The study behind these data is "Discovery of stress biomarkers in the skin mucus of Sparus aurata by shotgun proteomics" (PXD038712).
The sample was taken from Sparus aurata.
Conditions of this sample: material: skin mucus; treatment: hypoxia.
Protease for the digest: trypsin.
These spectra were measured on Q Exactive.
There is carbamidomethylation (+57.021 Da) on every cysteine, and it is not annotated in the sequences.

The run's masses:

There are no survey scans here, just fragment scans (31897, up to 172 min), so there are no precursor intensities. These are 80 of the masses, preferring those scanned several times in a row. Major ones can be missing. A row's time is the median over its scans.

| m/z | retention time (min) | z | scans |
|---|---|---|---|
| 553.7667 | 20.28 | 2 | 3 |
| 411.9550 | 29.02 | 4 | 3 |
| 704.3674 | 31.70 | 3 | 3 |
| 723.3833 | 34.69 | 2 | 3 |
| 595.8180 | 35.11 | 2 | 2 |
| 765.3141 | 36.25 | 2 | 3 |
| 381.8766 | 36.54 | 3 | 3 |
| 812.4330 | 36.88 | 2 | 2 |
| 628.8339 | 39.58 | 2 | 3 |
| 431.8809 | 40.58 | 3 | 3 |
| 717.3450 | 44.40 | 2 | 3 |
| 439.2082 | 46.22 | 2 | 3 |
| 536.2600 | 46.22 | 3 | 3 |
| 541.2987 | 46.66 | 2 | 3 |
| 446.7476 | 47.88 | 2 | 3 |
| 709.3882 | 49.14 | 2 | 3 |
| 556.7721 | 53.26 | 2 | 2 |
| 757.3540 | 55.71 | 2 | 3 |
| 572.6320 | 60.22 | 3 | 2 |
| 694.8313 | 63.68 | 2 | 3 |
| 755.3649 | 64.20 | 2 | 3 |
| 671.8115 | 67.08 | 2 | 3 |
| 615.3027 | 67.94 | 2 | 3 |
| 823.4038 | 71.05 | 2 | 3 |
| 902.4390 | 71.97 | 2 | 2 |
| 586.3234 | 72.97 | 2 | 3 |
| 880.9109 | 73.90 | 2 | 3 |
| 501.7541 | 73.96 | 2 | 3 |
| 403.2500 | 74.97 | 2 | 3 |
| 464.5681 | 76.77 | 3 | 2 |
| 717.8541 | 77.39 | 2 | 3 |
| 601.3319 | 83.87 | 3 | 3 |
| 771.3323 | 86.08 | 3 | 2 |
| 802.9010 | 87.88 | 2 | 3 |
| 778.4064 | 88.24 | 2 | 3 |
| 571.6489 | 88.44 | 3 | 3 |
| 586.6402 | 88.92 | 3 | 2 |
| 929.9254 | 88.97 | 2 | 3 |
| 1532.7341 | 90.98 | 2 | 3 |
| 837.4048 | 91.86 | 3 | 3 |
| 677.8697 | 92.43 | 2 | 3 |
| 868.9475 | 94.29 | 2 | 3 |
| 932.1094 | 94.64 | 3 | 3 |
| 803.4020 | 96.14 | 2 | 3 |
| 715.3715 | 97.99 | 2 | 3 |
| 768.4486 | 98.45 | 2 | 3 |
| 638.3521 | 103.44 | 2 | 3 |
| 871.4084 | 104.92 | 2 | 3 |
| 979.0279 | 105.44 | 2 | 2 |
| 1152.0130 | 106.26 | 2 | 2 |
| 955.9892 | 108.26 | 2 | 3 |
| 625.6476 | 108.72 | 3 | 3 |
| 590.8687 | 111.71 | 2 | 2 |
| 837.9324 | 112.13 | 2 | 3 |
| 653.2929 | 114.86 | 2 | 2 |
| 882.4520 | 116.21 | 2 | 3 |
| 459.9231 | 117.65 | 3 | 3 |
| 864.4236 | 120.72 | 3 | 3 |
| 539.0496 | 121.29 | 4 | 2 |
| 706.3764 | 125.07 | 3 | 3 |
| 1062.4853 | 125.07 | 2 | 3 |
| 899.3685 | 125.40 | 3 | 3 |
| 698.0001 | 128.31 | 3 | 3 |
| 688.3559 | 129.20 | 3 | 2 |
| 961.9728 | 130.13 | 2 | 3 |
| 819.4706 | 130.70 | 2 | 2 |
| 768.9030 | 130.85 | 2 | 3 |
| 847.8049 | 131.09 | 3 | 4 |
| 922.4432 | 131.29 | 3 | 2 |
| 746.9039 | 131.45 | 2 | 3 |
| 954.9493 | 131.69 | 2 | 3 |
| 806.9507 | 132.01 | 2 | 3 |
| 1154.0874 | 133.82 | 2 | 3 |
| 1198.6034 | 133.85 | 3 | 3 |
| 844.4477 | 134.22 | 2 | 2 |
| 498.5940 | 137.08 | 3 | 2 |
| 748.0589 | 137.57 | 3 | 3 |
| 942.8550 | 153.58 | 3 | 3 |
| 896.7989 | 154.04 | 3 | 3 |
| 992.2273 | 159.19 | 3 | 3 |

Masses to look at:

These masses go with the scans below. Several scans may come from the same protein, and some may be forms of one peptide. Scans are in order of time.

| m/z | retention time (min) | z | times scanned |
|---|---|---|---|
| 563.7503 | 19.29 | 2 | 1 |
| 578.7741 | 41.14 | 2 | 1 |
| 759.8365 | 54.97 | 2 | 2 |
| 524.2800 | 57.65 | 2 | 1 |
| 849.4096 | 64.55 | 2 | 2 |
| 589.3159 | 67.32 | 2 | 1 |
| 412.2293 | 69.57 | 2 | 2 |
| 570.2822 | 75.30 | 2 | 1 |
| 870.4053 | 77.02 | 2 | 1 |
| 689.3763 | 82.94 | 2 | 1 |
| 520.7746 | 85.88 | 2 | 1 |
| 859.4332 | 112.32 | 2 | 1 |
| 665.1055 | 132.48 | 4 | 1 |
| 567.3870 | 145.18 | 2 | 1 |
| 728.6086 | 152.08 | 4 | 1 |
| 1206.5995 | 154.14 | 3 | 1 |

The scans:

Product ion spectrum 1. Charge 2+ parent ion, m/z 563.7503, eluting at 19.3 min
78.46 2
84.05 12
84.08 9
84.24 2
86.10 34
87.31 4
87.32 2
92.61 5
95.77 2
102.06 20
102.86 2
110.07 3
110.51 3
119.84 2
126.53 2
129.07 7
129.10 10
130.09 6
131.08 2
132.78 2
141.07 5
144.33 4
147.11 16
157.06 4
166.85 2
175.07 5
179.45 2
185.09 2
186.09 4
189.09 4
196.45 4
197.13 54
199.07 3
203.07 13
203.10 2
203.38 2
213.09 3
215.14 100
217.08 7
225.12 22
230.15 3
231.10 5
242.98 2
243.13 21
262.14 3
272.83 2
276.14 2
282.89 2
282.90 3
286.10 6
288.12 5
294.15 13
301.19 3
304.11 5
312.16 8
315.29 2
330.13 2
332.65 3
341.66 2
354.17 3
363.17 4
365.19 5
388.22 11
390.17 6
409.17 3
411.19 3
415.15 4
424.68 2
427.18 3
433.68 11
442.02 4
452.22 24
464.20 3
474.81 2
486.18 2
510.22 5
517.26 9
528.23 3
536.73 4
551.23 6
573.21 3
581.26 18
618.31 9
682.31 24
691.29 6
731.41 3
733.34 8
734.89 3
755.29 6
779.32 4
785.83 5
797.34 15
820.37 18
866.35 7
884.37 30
Putative peptide: ELSDTESAM(+15.99)K
Est. probability: 99%
Protein: Multifunctional protein CAD (CAD, A0A671UBA5)
Assignments: 147.11: y1+ | 294.15: y2+ | 365.19: y3+ | 452.22: y4+ | 581.26: y5+ | 682.31: y6+ | 341.66: y6++ | 797.34: y7+ | 884.37: y8+ | 243.13: b2+ | 129.10: y1-H2O+ | 130.09: y1-NH3+ | 230.15: y2-CH4SO+ | 276.14: y2-H2O+ | 301.19: y3-CH4SO+ | 388.22: y4-CH4SO+ | 517.26: y5-CH4SO+ | 618.31: y6-CH4SO+ | 332.65: y6-H2O++ | 733.34: y7-CH4SO+ | 779.32: y7-H2O+ | 390.17: y7-H2O++ | 820.37: y8-CH4SO+ | 866.35: y8-H2O+ | 433.68: y8-H2O++ | 225.12: b2-H2O+ | 312.16: b3-H2O+ | 427.18: b4-H2O+ | 528.23: b5-H2O+ | 102.06: a1+ | 215.14: a2+ | 175.07: int SD-CO | 189.09: int DT-CO | 199.07: int DT-H2O | 203.07: int SD | 203.10: int TE-CO | 213.09: int TE-H2O | 217.08: int DT | 231.10: int TE | 286.10: int SDT-H2O | 288.12: int ESA | 304.11: int SDT | 84.05: immonium E-H2O | 84.08: immonium K-NH3 | 86.10: immonium L/I

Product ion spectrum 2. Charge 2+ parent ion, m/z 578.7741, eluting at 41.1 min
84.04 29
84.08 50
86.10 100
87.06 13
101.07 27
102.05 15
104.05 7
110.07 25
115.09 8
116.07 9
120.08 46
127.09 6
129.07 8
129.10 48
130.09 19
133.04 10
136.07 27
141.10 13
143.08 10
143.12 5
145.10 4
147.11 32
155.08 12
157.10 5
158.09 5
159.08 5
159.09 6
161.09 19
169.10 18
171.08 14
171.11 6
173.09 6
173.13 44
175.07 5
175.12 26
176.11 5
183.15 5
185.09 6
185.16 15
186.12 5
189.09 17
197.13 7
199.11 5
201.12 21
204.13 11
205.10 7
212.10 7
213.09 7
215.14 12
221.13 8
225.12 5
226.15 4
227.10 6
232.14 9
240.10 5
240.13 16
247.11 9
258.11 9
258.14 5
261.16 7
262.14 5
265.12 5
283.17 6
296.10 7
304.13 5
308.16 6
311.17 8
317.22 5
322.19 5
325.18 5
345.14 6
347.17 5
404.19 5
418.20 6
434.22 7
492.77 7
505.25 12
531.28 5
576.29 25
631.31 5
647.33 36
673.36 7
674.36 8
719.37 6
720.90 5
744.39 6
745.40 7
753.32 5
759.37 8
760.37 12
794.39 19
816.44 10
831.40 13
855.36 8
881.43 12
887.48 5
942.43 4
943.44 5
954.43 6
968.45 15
Putative peptide: TSSSFAAAMQR
Est. probability: 99%
Protein: Multifunctional protein CAD (CAD, A0A671UBA5)
Assignments: 175.12: y1+ | 434.22: y3+ | 505.25: y4+ | 576.29: y5+ | 647.33: y6+ | 794.39: y7+ | 881.43: y8+ | 968.45: y9+ | 189.09: b2+ | 158.09: y1-NH3+ | 171.08: b2-H2O+ | 258.11: b3-H2O+ | 345.14: b4-H2O+ | 161.09: a2+ | 84.04: immonium Q-NH3 | 101.07: immonium Q | 104.05: immonium M | 120.08: immonium F

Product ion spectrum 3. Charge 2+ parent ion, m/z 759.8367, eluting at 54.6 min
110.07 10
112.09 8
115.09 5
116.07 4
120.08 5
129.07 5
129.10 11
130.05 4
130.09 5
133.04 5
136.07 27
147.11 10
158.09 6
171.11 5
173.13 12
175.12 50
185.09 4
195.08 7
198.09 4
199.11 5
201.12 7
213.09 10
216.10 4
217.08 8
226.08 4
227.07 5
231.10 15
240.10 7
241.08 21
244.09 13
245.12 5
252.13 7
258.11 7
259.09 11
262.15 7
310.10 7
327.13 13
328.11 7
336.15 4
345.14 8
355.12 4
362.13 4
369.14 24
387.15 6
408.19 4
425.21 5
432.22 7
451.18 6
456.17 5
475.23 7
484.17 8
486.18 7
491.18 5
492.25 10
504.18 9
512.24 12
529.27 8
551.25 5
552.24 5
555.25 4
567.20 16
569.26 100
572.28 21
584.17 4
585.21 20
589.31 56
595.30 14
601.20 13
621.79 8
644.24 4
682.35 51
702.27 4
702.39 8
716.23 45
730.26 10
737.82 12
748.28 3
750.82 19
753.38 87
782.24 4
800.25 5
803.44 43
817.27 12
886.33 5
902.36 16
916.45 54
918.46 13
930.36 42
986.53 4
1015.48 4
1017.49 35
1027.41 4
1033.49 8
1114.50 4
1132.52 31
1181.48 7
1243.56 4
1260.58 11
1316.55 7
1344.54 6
Putative peptide: EEQDTYAIGSYSR
Est. probability: 99%
Protein: acetyl-CoA C-acetyltransferase (ACAT1, A0A671W2S9)
Assignments: 175.12: y1+ | 262.15: y2+ | 425.21: y3+ | 512.24: y4+ | 569.26: y5+ | 682.35: y6+ | 753.38: y7+ | 916.45: y8+ | 1017.49: y9+ | 1132.52: y10+ | 1260.58: y11+ | 259.09: b2+ | 387.15: b3+ | 1344.54: b12+ | 158.09: y1-NH3+ | 245.12: y2-NH3+ | 408.19: y3-NH3+ | 551.25: y5-H2O+ | 552.24: y5-NH3+ | 1114.50: y10-H2O+ | 1243.56: y11-NH3+ | 621.79: y11-H2O++ | 241.08: b2-H2O+ | 369.14: b3-H2O+ | 484.17: b4-H2O+ | 585.21: b5-H2O+ | 748.28: b6-H2O+ | 231.10: a2+ | 750.82: precursor-H2O++ | 171.11: int IG | 216.10: int QD-CO | 217.08: int DT | 240.10: int EQ-H2O | 244.09: int QD | 258.11: int EQ | 327.13: int QDT-H2O | 336.15: int TYA | 345.14: int QDT | 451.18: int DTYA | 112.09: immonium R-NH3 | 136.07: immonium Y

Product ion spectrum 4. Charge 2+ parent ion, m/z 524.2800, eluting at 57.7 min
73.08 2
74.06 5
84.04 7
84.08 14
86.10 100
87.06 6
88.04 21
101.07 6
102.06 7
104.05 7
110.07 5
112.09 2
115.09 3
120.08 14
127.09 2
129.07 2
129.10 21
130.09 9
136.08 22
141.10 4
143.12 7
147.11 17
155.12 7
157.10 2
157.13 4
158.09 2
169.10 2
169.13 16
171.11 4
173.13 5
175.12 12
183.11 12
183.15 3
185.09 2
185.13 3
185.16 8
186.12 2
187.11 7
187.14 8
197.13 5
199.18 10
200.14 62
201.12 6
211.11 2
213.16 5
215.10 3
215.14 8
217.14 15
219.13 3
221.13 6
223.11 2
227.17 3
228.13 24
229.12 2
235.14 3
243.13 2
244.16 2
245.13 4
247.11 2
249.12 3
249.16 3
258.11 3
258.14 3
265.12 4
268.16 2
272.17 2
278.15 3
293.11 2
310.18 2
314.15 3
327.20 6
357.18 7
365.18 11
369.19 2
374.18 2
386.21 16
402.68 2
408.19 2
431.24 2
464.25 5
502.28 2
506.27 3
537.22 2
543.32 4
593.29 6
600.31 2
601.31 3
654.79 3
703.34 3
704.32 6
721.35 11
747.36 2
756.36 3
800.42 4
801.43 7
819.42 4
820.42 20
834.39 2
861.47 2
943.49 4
Putative peptide: NLVQEVSMK
Est. probability: 99%
Protein: Multifunctional protein CAD (CAD, A0A671UBA5)
Assignments: 147.11: y1+ | 278.15: y2+ | 365.18: y3+ | 464.25: y4+ | 593.29: y5+ | 721.35: y6+ | 820.42: y7+ | 228.13: b2+ | 327.20: b3+ | 129.10: y1-H2O+ | 130.09: y1-NH3+ | 703.34: y6-H2O+ | 704.32: y6-NH3+ | 211.11: b2-NH3+ | 310.18: b3-NH3+ | 87.06: a1+ | 200.14: a2+ | 169.10: int VS-H2O | 185.16: int LV-CO | 187.11: int VS | 201.12: int EV-CO | 213.16: int LV | 229.12: int EV | 258.11: int QE | 357.18: int VQE | 84.04: immonium E-H2O | 84.08: immonium K-NH3 | 86.10: immonium L/I | 101.07: immonium Q | 102.06: immonium E | 104.05: immonium M

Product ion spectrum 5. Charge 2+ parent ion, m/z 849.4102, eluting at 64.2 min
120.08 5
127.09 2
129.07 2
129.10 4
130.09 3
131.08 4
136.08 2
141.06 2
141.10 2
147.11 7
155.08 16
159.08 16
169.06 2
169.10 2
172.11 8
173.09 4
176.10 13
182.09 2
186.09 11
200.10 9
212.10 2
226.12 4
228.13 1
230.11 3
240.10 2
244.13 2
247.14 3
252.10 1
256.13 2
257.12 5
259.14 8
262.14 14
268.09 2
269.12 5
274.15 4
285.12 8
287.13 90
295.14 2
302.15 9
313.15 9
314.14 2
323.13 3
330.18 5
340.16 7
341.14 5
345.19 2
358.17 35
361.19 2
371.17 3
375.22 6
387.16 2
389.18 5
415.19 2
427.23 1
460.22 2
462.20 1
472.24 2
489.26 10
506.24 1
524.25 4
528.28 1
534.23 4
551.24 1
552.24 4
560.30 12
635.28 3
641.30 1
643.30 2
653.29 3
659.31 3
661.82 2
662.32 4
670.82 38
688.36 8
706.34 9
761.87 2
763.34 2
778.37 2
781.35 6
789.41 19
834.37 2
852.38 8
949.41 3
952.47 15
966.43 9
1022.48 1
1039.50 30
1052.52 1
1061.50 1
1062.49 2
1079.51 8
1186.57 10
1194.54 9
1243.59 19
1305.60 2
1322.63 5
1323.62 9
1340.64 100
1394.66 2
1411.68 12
Putative peptide: TGQAPGFSYTQANIDK
Est. probability: 99%
Protein: Cytochrome c iso-1/iso-2-like (LOC115578336, A0A671XYI9)
Assignments: 147.11: y1+ | 262.14: y2+ | 375.22: y3+ | 489.26: y4+ | 560.30: y5+ | 688.36: y6+ | 789.41: y7+ | 952.47: y8+ | 1039.50: y9+ | 1186.57: y10+ | 1243.59: y11+ | 1340.64: y12+ | 670.82: y12++ | 1411.68: y13+ | 706.34: y13++ | 159.08: b2+ | 287.13: b3+ | 358.17: b4+ | 659.31: b7+ | 129.10: y1-H2O+ | 130.09: y1-NH3+ | 244.13: y2-H2O+ | 472.24: y4-NH3+ | 1022.48: y9-NH3+ | 1322.63: y12-H2O+ | 1323.62: y12-NH3+ | 661.82: y12-H2O++ | 662.32: y12-NH3++ | 1394.66: y13-NH3+ | 141.06: b2-H2O+ | 269.12: b3-H2O+ | 340.16: b4-H2O+ | 341.14: b4-NH3+ | 641.30: b7-H2O+ | 131.08: a2+ | 259.14: a3+ | 330.18: a4+ | 127.09: int PG-CO | 141.10: int AP-CO | 155.08: int PG | 169.10: int AP | 172.11: int QA-CO | 186.09: int GQ | 200.10: int QA | 212.10: int TQ-H2O | 226.12: int APG | 228.13: int NI | 230.11: int TQ | 257.12: int GQA | 302.15: int PGF | 314.14: int QAN | 389.18: int PGFS | 415.19: int TQAN | 427.23: int QANI | 552.24: int PGFSY | 653.29: int PGFSYT | 120.08: immonium F | 136.08: immonium Y

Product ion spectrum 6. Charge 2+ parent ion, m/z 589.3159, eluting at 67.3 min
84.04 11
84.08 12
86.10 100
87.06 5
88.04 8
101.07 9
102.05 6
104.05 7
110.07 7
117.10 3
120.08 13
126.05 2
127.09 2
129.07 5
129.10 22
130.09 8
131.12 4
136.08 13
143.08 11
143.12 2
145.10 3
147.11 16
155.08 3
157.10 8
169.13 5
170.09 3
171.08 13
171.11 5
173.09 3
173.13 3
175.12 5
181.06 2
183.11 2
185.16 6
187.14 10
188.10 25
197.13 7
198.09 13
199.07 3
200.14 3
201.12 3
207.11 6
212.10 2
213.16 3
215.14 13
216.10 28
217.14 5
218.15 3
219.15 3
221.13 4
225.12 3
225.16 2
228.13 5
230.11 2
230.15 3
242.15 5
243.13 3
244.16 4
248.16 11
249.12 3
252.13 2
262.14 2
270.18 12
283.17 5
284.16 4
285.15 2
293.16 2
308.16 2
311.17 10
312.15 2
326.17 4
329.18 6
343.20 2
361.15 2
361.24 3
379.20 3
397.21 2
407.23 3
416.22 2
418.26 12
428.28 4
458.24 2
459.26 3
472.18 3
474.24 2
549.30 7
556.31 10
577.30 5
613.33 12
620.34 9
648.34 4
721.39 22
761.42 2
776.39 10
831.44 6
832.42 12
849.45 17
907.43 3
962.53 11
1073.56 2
Putative peptide: NTLQTAMGLTK
Est. probability: 99%
Protein: Ubiquitin carboxyl-terminal hydrolase CYLD (cyldl, A0A671XIW4)
Assignments: 147.11: y1+ | 248.16: y2+ | 361.24: y3+ | 418.26: y4+ | 549.30: y5+ | 620.34: y6+ | 721.39: y7+ | 849.45: y8+ | 962.53: y9+ | 216.10: b2+ | 329.18: b3+ | 129.10: y1-H2O+ | 130.09: y1-NH3+ | 230.15: y2-H2O+ | 831.44: y8-H2O+ | 832.42: y8-NH3+ | 416.22: y8-H2O++ | 198.09: b2-H2O+ | 199.07: b2-NH3+ | 311.17: b3-H2O+ | 312.15: b3-NH3+ | 87.06: a1+ | 188.10: a2+ | 143.12: int GL-CO | 145.10: int TA-CO | 155.08: int TA-H2O | 171.11: int GL | 173.09: int TA | 187.14: int TL-CO | 197.13: int TL-H2O | 212.10: int QT-H2O | 215.14: int TL | 230.11: int QT | 242.15: int LQ | 343.20: int TLQ | 361.15: int TAMG | 84.04: immonium Q-NH3 | 84.08: immonium K-NH3 | 86.10: immonium L/I | 101.07: immonium Q | 104.05: immonium M

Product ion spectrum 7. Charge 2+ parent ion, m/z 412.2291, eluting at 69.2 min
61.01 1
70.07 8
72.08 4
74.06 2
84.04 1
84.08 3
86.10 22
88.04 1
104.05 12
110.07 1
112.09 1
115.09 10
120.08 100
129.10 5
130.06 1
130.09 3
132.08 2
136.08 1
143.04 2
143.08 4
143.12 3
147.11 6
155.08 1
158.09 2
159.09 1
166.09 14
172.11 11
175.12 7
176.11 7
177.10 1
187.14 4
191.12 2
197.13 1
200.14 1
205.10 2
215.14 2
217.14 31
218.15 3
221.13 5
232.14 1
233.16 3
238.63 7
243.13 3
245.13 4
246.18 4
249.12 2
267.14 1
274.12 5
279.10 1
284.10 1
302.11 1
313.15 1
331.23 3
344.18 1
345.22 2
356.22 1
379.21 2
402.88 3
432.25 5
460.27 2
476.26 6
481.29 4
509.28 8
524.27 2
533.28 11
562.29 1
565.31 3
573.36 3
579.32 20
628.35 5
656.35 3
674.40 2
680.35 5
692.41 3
Putative peptide: MIFSGIR
Est. probability: 98%
Protein: Cytochrome c iso-1/iso-2-like (LOC115578336, A0A671XYI9)
Assignments: 175.12: y1+ | 345.22: y3+ | 432.25: y4+ | 579.32: y5+ | 692.41: y6+ | 245.13: b2+ | 158.09: y1-NH3+ | 562.29: y5-NH3+ | 217.14: a2+ | 86.10: immonium L/I | 104.05: immonium M | 112.09: immonium R-NH3 | 120.08: immonium F
Probable co-eluting peptide: FTIELAK/2 at m/z 411.24, with 147.11: y1+ | 218.15: y2+ | 249.12: b2+ | 331.23: y3+ | 460.27: y4+ | 573.36: y5+ | 674.40: y6+

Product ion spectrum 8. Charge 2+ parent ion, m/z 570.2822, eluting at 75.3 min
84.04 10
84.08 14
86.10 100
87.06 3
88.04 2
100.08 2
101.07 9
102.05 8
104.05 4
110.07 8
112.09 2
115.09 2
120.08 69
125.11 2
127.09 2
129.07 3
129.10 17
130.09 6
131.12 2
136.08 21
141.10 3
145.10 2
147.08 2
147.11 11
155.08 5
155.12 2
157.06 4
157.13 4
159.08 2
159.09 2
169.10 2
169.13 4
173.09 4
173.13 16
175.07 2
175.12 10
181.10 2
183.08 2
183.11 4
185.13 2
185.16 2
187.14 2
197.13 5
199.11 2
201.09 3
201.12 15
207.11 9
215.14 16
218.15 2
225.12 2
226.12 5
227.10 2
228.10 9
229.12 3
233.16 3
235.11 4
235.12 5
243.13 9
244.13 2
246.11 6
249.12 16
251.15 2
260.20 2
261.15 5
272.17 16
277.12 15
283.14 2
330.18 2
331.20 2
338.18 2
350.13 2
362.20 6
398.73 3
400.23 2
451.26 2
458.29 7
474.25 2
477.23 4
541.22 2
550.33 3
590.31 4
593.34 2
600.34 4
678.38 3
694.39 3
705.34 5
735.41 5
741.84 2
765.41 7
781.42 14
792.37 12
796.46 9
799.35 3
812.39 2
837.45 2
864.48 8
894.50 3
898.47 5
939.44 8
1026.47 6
Putative peptide: LSFSDLDTNK
Est. probability: 99%
Protein: Tripartite motif containing 35-12 (A0A671XZA1)
Assignments: 147.11: y1+ | 261.15: y2+ | 362.20: y3+ | 477.23: y4+ | 590.31: y5+ | 705.34: y6+ | 792.37: y7+ | 939.44: y8+ | 1026.47: y9+ | 201.12: b2+ | 129.10: y1-H2O+ | 130.09: y1-NH3+ | 244.13: y2-NH3+ | 183.11: b2-H2O+ | 330.18: b3-H2O+ | 173.13: a2+ | 207.11: int SF-CO | 229.12: int DL | 235.11: int SF | 350.13: int FSD | 84.08: immonium K-NH3 | 86.10: immonium L/I | 87.06: immonium N | 88.04: immonium D | 120.08: immonium F

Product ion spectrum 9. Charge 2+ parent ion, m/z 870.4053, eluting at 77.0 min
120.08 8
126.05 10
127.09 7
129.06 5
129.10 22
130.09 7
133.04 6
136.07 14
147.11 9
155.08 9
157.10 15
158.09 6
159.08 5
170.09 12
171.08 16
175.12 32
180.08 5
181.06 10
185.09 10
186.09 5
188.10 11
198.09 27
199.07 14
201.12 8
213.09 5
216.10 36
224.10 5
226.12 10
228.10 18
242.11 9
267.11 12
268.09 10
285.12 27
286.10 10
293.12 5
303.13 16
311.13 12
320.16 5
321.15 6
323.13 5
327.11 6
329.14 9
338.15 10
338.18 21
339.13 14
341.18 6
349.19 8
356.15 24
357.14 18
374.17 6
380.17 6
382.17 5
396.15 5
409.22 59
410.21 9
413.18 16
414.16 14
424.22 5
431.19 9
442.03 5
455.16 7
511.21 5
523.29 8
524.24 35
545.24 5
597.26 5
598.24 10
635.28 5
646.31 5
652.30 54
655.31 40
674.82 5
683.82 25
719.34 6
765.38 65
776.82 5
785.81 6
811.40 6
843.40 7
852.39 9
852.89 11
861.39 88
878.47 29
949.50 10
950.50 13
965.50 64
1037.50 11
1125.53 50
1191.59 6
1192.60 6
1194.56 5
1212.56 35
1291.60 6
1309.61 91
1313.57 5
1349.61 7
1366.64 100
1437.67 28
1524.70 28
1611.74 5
Putative peptide: QSSAGPSCSLLQDAYR
Est. probability: 99%
Protein: Beta-hexosaminidase (HEXB, A0A671W3X0)
Assignments: 175.12: y1+ | 338.18: y2+ | 409.22: y3+ | 524.24: y4+ | 652.30: y5+ | 765.38: y6+ | 878.47: y7+ | 965.50: y8+ | 1125.53: y9+ | 1212.56: y10+ | 1309.61: y11+ | 655.31: y11++ | 1366.64: y12+ | 683.82: y12++ | 1437.67: y13+ | 719.34: y13++ | 1524.70: y14+ | 1611.74: y15+ | 216.10: b2+ | 303.13: b3+ | 374.17: b4+ | 431.19: b5+ | 158.09: y1-NH3+ | 321.15: y2-NH3+ | 635.28: y5-NH3+ | 1194.56: y10-H2O+ | 1291.60: y11-H2O+ | 646.31: y11-H2O++ | 1349.61: y12-NH3+ | 674.82: y12-H2O++ | 198.09: b2-H2O+ | 199.07: b2-NH3+ | 285.12: b3-H2O+ | 286.10: b3-NH3+ | 356.15: b4-H2O+ | 357.14: b4-NH3+ | 413.18: b5-H2O+ | 414.16: b5-NH3+ | 511.21: b6-NH3+ | 597.26: b7-H2O+ | 598.24: b7-NH3+ | 1313.57: b13-H2O+ | 188.10: a2+ | 861.39: precursor-H2O++ | 127.09: int GP-CO | 129.06: int AG | 155.08: int GP | 157.10: int PS-CO | 159.08: int SA | 185.09: int PS | 201.12: int SL | 224.10: int GPS-H2O | 226.12: int AGP | 242.11: int GPS | 545.24: int PSCSL | 133.04: immonium C(cam) | 136.07: immonium Y

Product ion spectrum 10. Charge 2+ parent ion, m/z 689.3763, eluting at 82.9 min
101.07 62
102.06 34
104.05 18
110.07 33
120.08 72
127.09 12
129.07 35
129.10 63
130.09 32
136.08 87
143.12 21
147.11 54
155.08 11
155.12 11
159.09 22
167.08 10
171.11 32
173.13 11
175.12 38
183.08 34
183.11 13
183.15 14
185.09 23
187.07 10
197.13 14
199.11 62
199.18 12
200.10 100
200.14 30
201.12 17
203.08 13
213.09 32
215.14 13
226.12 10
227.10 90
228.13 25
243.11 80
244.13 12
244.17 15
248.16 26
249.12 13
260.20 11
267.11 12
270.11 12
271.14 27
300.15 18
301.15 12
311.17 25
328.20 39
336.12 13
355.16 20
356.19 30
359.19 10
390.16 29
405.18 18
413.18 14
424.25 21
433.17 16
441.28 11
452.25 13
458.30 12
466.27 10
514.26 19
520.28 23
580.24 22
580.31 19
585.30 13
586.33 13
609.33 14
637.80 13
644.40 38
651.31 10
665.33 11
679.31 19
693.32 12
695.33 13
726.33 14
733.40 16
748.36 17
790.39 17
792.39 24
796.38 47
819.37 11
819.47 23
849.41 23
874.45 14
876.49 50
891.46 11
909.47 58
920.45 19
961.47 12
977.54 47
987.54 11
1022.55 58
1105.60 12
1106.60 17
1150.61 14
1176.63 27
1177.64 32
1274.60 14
Putative peptide: GANILLTDNGYVK
Est. probability: 90%
Protein: Mitogen-activated protein kinase kinase kinase kinase (MAP4K3, A0A671WZI9)
Assignments: 147.11: y1+ | 466.27: y4+ | 580.31: y5+ | 695.33: y6+ | 796.38: y7+ | 909.47: y8+ | 1022.55: y9+ | 129.07: b2+ | 243.11: b3+ | 356.19: b4+ | 129.10: y1-H2O+ | 130.09: y1-NH3+ | 891.46: y8-H2O+ | 452.25: b5-NH3+ | 101.07: a2+ | 328.20: a4+ | 136.08: immonium Y
Probable co-eluting peptide: PEYLDDPSVLTK/2 at m/z 688.85, with 227.10: b2+ | 248.16: y2+ | 390.16: b3+ | 644.40: y6+ | 874.45: y8+ | 987.54: y9+

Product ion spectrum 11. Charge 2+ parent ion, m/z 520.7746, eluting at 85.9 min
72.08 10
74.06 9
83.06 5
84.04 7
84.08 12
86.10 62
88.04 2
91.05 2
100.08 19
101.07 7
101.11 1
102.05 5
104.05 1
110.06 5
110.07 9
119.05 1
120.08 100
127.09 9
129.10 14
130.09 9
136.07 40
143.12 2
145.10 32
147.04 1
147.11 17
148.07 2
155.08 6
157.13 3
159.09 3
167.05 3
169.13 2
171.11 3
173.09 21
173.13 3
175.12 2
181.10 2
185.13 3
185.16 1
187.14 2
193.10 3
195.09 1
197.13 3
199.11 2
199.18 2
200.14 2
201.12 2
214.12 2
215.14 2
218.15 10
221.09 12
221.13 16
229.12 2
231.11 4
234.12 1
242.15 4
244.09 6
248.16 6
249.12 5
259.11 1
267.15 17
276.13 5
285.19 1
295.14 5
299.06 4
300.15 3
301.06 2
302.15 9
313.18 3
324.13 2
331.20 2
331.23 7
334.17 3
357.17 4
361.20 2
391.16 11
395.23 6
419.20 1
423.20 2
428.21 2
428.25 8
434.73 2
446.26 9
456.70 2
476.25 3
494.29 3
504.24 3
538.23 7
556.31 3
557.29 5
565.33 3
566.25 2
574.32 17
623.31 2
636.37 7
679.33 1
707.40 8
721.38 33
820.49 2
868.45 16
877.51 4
Putative peptide: TAMTIQTFK
Est. probability: 90%
Protein: Phosphodiesterase (PDE4A, A0A671V2U5)
Assignments: 147.11: y1+ | 395.23: y3+ | 636.37: y5+ | 868.45: y7+ | 434.73: y7++ | 173.09: b2+ | 129.10: y1-H2O+ | 130.09: y1-NH3+ | 155.08: b2-H2O+ | 74.06: a1+ | 145.10: a2+ | 276.13: a3+ | 84.04: immonium Q-NH3 | 84.08: immonium K-NH3 | 86.10: immonium L/I | 101.07: immonium Q | 101.11: immonium K | 104.05: immonium M | 120.08: immonium F

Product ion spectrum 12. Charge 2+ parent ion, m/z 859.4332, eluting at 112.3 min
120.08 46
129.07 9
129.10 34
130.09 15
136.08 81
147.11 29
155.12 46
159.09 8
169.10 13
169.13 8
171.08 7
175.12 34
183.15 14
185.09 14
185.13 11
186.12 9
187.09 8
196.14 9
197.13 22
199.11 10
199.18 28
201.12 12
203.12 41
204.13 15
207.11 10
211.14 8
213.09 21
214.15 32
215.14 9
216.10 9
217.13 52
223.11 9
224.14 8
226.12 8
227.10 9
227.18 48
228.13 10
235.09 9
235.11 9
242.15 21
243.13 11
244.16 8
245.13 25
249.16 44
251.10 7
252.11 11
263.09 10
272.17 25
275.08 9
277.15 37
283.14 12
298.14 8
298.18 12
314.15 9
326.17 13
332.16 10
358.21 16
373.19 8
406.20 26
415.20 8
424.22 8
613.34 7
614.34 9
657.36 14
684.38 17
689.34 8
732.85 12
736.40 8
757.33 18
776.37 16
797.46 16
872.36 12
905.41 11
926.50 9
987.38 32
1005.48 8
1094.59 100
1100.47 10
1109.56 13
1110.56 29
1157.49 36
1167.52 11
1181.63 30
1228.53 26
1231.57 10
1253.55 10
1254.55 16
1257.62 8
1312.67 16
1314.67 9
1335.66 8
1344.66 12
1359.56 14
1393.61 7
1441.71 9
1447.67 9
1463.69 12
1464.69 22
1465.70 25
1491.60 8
Putative peptide: YLEMSPAELANQVPR
Est. probability: 99%
Protein: Ubiquitin carboxyl-terminal hydrolase CYLD (cyldl, A0A671XIW4)
Assignments: 175.12: y1+ | 272.17: y2+ | 613.34: y5+ | 684.38: y6+ | 797.46: y7+ | 926.50: y8+ | 1094.59: y10+ | 1181.63: y11+ | 1312.67: y12+ | 1441.71: y13+ | 277.15: b2+ | 406.20: b3+ | 249.16: a2+ | 298.14: int PAE | 136.08: immonium Y
Probable co-eluting peptide: VMPFSTACNTPLSNFESHQNYK/3 at m/z 858.06, with 147.11: y1+ | 424.22: y3+ | 776.37: y6+ | 905.41: y7+ | 1253.55: y10+ | 1463.69: y12+

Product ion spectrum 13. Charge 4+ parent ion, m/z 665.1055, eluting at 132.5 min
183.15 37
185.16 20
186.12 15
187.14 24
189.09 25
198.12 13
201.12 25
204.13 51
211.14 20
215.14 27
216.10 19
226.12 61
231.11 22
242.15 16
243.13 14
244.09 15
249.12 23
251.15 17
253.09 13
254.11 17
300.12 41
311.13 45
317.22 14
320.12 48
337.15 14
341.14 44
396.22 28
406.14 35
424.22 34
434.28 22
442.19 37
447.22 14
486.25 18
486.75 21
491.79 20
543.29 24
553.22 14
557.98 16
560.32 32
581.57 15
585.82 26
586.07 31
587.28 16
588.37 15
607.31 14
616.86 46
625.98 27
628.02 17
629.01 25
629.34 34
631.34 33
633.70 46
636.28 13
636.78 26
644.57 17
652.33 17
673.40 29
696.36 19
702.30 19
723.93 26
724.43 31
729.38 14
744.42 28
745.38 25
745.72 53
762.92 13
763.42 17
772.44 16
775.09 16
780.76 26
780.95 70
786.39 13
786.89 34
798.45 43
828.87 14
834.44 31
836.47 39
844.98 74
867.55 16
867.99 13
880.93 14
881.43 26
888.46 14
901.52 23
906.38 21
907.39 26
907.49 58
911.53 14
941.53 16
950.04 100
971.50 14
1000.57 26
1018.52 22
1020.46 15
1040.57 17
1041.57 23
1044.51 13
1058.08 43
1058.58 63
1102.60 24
Putative peptide: STEPQDTPIQNTLLHDIVNPLRR
Est. probability: 99%
Protein: Ubiquitin carboxyl-terminal hydrolase CYLD (cyldl, A0A671XIW4)
Assignments: 867.55: y7+ | 434.28: y7++ | 491.79: y8++ | 560.32: y9++ | 616.86: y10++ | 673.40: y11++ | 723.93: y12++ | 780.95: y13++ | 844.98: y14++ | 901.52: y15++ | 950.04: y16++ | 633.70: y16+++ | 1000.57: y17++ | 1058.08: y18++ | 780.76: y20+++ | 585.82: y20++++ | 189.09: b2+ | 772.44: y13-NH3++ | 836.47: y14-NH3++ | 941.53: y16-NH3++ | 300.12: b3-H2O+ | 341.14: int PQD | 442.19: int PQDT | 652.33: int PQDTPI | 586.07: y20++++ M+1 | 724.43: y12++ M+1 | 1058.58: y18++ M+1

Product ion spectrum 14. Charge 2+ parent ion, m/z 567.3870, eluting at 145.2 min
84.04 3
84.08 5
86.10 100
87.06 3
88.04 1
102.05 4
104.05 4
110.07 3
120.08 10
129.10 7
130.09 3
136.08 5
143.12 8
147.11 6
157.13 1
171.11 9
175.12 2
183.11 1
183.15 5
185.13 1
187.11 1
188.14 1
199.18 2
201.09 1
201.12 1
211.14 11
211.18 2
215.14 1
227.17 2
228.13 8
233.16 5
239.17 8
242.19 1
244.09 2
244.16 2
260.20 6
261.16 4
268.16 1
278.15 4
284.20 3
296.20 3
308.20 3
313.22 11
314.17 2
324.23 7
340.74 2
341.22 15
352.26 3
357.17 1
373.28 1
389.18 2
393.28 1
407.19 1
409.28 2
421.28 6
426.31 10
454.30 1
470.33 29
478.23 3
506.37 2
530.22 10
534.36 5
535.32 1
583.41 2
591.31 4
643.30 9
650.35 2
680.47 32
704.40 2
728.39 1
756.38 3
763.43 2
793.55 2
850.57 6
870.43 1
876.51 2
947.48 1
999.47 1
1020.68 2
Putative peptide: LGLGIPLPLLK
Est. probability: 99%
Protein: Multifunctional protein CAD (CAD, A0A671UBA5)
Assignments: 147.11: y1+ | 260.20: y2+ | 373.28: y3+ | 470.33: y4+ | 583.41: y5+ | 680.47: y6+ | 340.74: y6++ | 793.55: y7+ | 850.57: y8+ | 1020.68: y10+ | 171.11: b2+ | 284.20: b3+ | 341.22: b4+ | 454.30: b5+ | 129.10: y1-H2O+ | 130.09: y1-NH3+ | 242.19: y2-H2O+ | 143.12: a2+ | 313.22: a4+ | 426.31: a5+ | 183.15: int IP-CO | 199.18: int LL-CO | 211.14: int IP | 227.17: int LL | 228.13: int GLG | 268.16: int GIP | 308.20: int PLP | 324.23: int IPL | 421.28: int IPLP | 534.36: int PLPLL | 84.08: immonium K-NH3 | 86.10: immonium L/I
Probable co-eluting peptide: REEDLLNELLAEMK/3 at m/z 568.29, with 278.15: y2+ | 407.19: y3+ | 478.23: y4+ | 530.22: b4+ | 591.31: y5+ | 643.30: b5+ | 704.40: y6+ | 756.38: b6+ | 870.43: b7+ | 947.48: y8+ | 999.47: b8+

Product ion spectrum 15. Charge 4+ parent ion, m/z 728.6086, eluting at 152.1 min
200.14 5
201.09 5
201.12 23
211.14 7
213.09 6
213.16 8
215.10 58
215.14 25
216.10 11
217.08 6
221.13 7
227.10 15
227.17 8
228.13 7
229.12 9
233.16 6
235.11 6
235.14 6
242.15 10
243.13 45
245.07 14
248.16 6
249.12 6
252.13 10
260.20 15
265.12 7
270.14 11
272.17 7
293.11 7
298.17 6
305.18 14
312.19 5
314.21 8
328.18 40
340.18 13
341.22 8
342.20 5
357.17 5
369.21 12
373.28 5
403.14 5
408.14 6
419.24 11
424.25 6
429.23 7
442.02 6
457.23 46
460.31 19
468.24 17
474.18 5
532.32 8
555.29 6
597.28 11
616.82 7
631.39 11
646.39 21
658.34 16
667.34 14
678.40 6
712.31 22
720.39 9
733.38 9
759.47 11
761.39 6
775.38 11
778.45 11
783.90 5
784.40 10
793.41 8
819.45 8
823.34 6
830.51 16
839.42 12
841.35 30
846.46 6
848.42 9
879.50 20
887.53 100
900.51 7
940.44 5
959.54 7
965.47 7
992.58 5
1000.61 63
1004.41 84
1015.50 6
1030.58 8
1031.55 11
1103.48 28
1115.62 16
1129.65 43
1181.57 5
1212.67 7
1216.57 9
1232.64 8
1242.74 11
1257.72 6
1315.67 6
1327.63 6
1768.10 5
Putative peptide: APTVWGALHGLETFSQLVYEDEYGTK
Est. probability: 99%
Protein: Beta-hexosaminidase (HEXB, A0A671W3X0)
Assignments: 248.16: y2+ | 305.18: y3+ | 468.24: y4+ | 597.28: y5+ | 712.31: y6+ | 841.35: y7+ | 1004.41: y8+ | 1103.48: y9+ | 1216.57: y10+ | 270.14: b3+ | 369.21: b4+ | 555.29: b5+ | 1232.64: b12+ | 616.82: b12++ | 667.34: b13++ | 784.40: b15++ | 848.42: b16++ | 823.34: y7-H2O+ | 252.13: b3-H2O+ | 1315.67: b13-H2O+ | 658.34: b13-H2O++ | 775.38: b15-H2O++ | 839.42: b16-H2O++ | 242.15: a3+ | 341.22: a4+ | 298.17: int PTV | 408.14: int YED

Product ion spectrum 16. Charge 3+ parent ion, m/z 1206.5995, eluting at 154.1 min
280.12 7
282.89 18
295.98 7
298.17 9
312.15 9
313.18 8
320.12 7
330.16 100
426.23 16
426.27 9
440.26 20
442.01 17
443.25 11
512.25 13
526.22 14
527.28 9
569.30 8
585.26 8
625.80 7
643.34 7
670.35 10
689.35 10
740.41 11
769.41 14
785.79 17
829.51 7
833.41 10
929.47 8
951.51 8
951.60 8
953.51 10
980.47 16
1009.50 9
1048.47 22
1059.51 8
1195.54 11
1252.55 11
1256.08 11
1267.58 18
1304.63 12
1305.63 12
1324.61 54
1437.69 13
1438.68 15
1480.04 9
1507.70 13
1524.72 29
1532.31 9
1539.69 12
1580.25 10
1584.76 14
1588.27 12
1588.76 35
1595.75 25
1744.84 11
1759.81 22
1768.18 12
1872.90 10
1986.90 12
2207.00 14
Putative peptide: SELLPTVQTLESLGYDLYASLGTADFYTEHGVK
Est. probability: 90%
Protein: Multifunctional protein CAD (CAD, A0A671UBA5)
Assignments: 440.26: y4+ | 569.30: y5+ | 670.35: y6+ | 833.41: y7+ | 980.47: y8+ | 1267.58: y11+ | 1324.61: y12+ | 1437.69: y13+ | 1524.72: y14+ | 1595.75: y15+ | 1986.90: y18+ | 2207.00: y20+ | 1588.27: y29++ | 330.16: b3+ | 443.25: b4+ | 740.41: b7+ | 1507.70: y14-NH3+ | 1195.54: y22-NH3++ | 312.15: b3-H2O+ | 951.51: b9-H2O+ | 298.17: int PTV | 426.23: int PTVQ | 527.28: int PTVQT | 1588.76: y29++ M+1

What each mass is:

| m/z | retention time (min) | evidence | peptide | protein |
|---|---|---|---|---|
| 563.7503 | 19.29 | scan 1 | ELSDTESAM(+15.99)K | CAD |
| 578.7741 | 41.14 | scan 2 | TSSSFAAAMQR | CAD |
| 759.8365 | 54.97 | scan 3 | EEQDTYAIGSYSR | ACAT1 |
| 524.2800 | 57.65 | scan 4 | NLVQEVSMK | CAD |
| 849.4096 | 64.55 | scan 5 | TGQAPGFSYTQANIDK | Cytochrome c iso-1/iso-2-like (A0A671XYI9) |
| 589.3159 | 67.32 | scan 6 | NTLQTAMGLTK | cyldl |
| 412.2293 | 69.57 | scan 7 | MIFSGIR | Cytochrome c iso-1/iso-2-like (A0A671XYI9) |
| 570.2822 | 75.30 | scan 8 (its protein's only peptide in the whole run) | LSFSDLDTNK | Tripartite motif containing 35-12 (A0A671XZA1) (rests on one peptide) |
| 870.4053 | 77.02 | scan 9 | QSSAGPSCSLLQDAYR | HEXB |
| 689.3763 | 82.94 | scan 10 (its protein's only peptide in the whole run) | GANILLTDNGYVK | MAP4K3 (rests on one peptide) |
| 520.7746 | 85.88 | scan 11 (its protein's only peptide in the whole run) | TAMTIQTFK | PDE4A (rests on one peptide) |
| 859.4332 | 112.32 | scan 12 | YLEMSPAELANQVPR | cyldl |
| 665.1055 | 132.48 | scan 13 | STEPQDTPIQNTLLHDIVNPLRR | cyldl |
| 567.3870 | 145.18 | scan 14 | LGLGIPLPLLK | CAD |
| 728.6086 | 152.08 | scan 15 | APTVWGALHGLETFSQLVYEDEYGTK | HEXB |
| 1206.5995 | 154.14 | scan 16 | SELLPTVQTLESLGYDLYASLGTADFYTEHGVK | CAD |

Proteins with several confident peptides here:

- Scans 1, 2, 4, 14 and 16: 5 peptides of Multifunctional protein CAD (CAD, A0A671UBA5). These scans cover residues 170-178, 720-730, 1080-1089, 1339-1371 and 1993-2003 of its 2241 residues.
- Scans 5 and 7: 2 peptides of Cytochrome c iso-1/iso-2-like (LOC115578336, A0A671XYI9). These scans cover residues 173-188 and 213-219 of its 237 residues.
- Scans 6, 12 and 13: 3 peptides of Ubiquitin carboxyl-terminal hydrolase CYLD (cyldl, A0A671XIW4). These scans cover residues 94-104, 443-465 and 728-742 of its 769 residues.
- Scans 9 and 15: 2 peptides of Beta-hexosaminidase (HEXB, A0A671W3X0). These scans cover residues 77-92 and 157-182 of its 556 residues.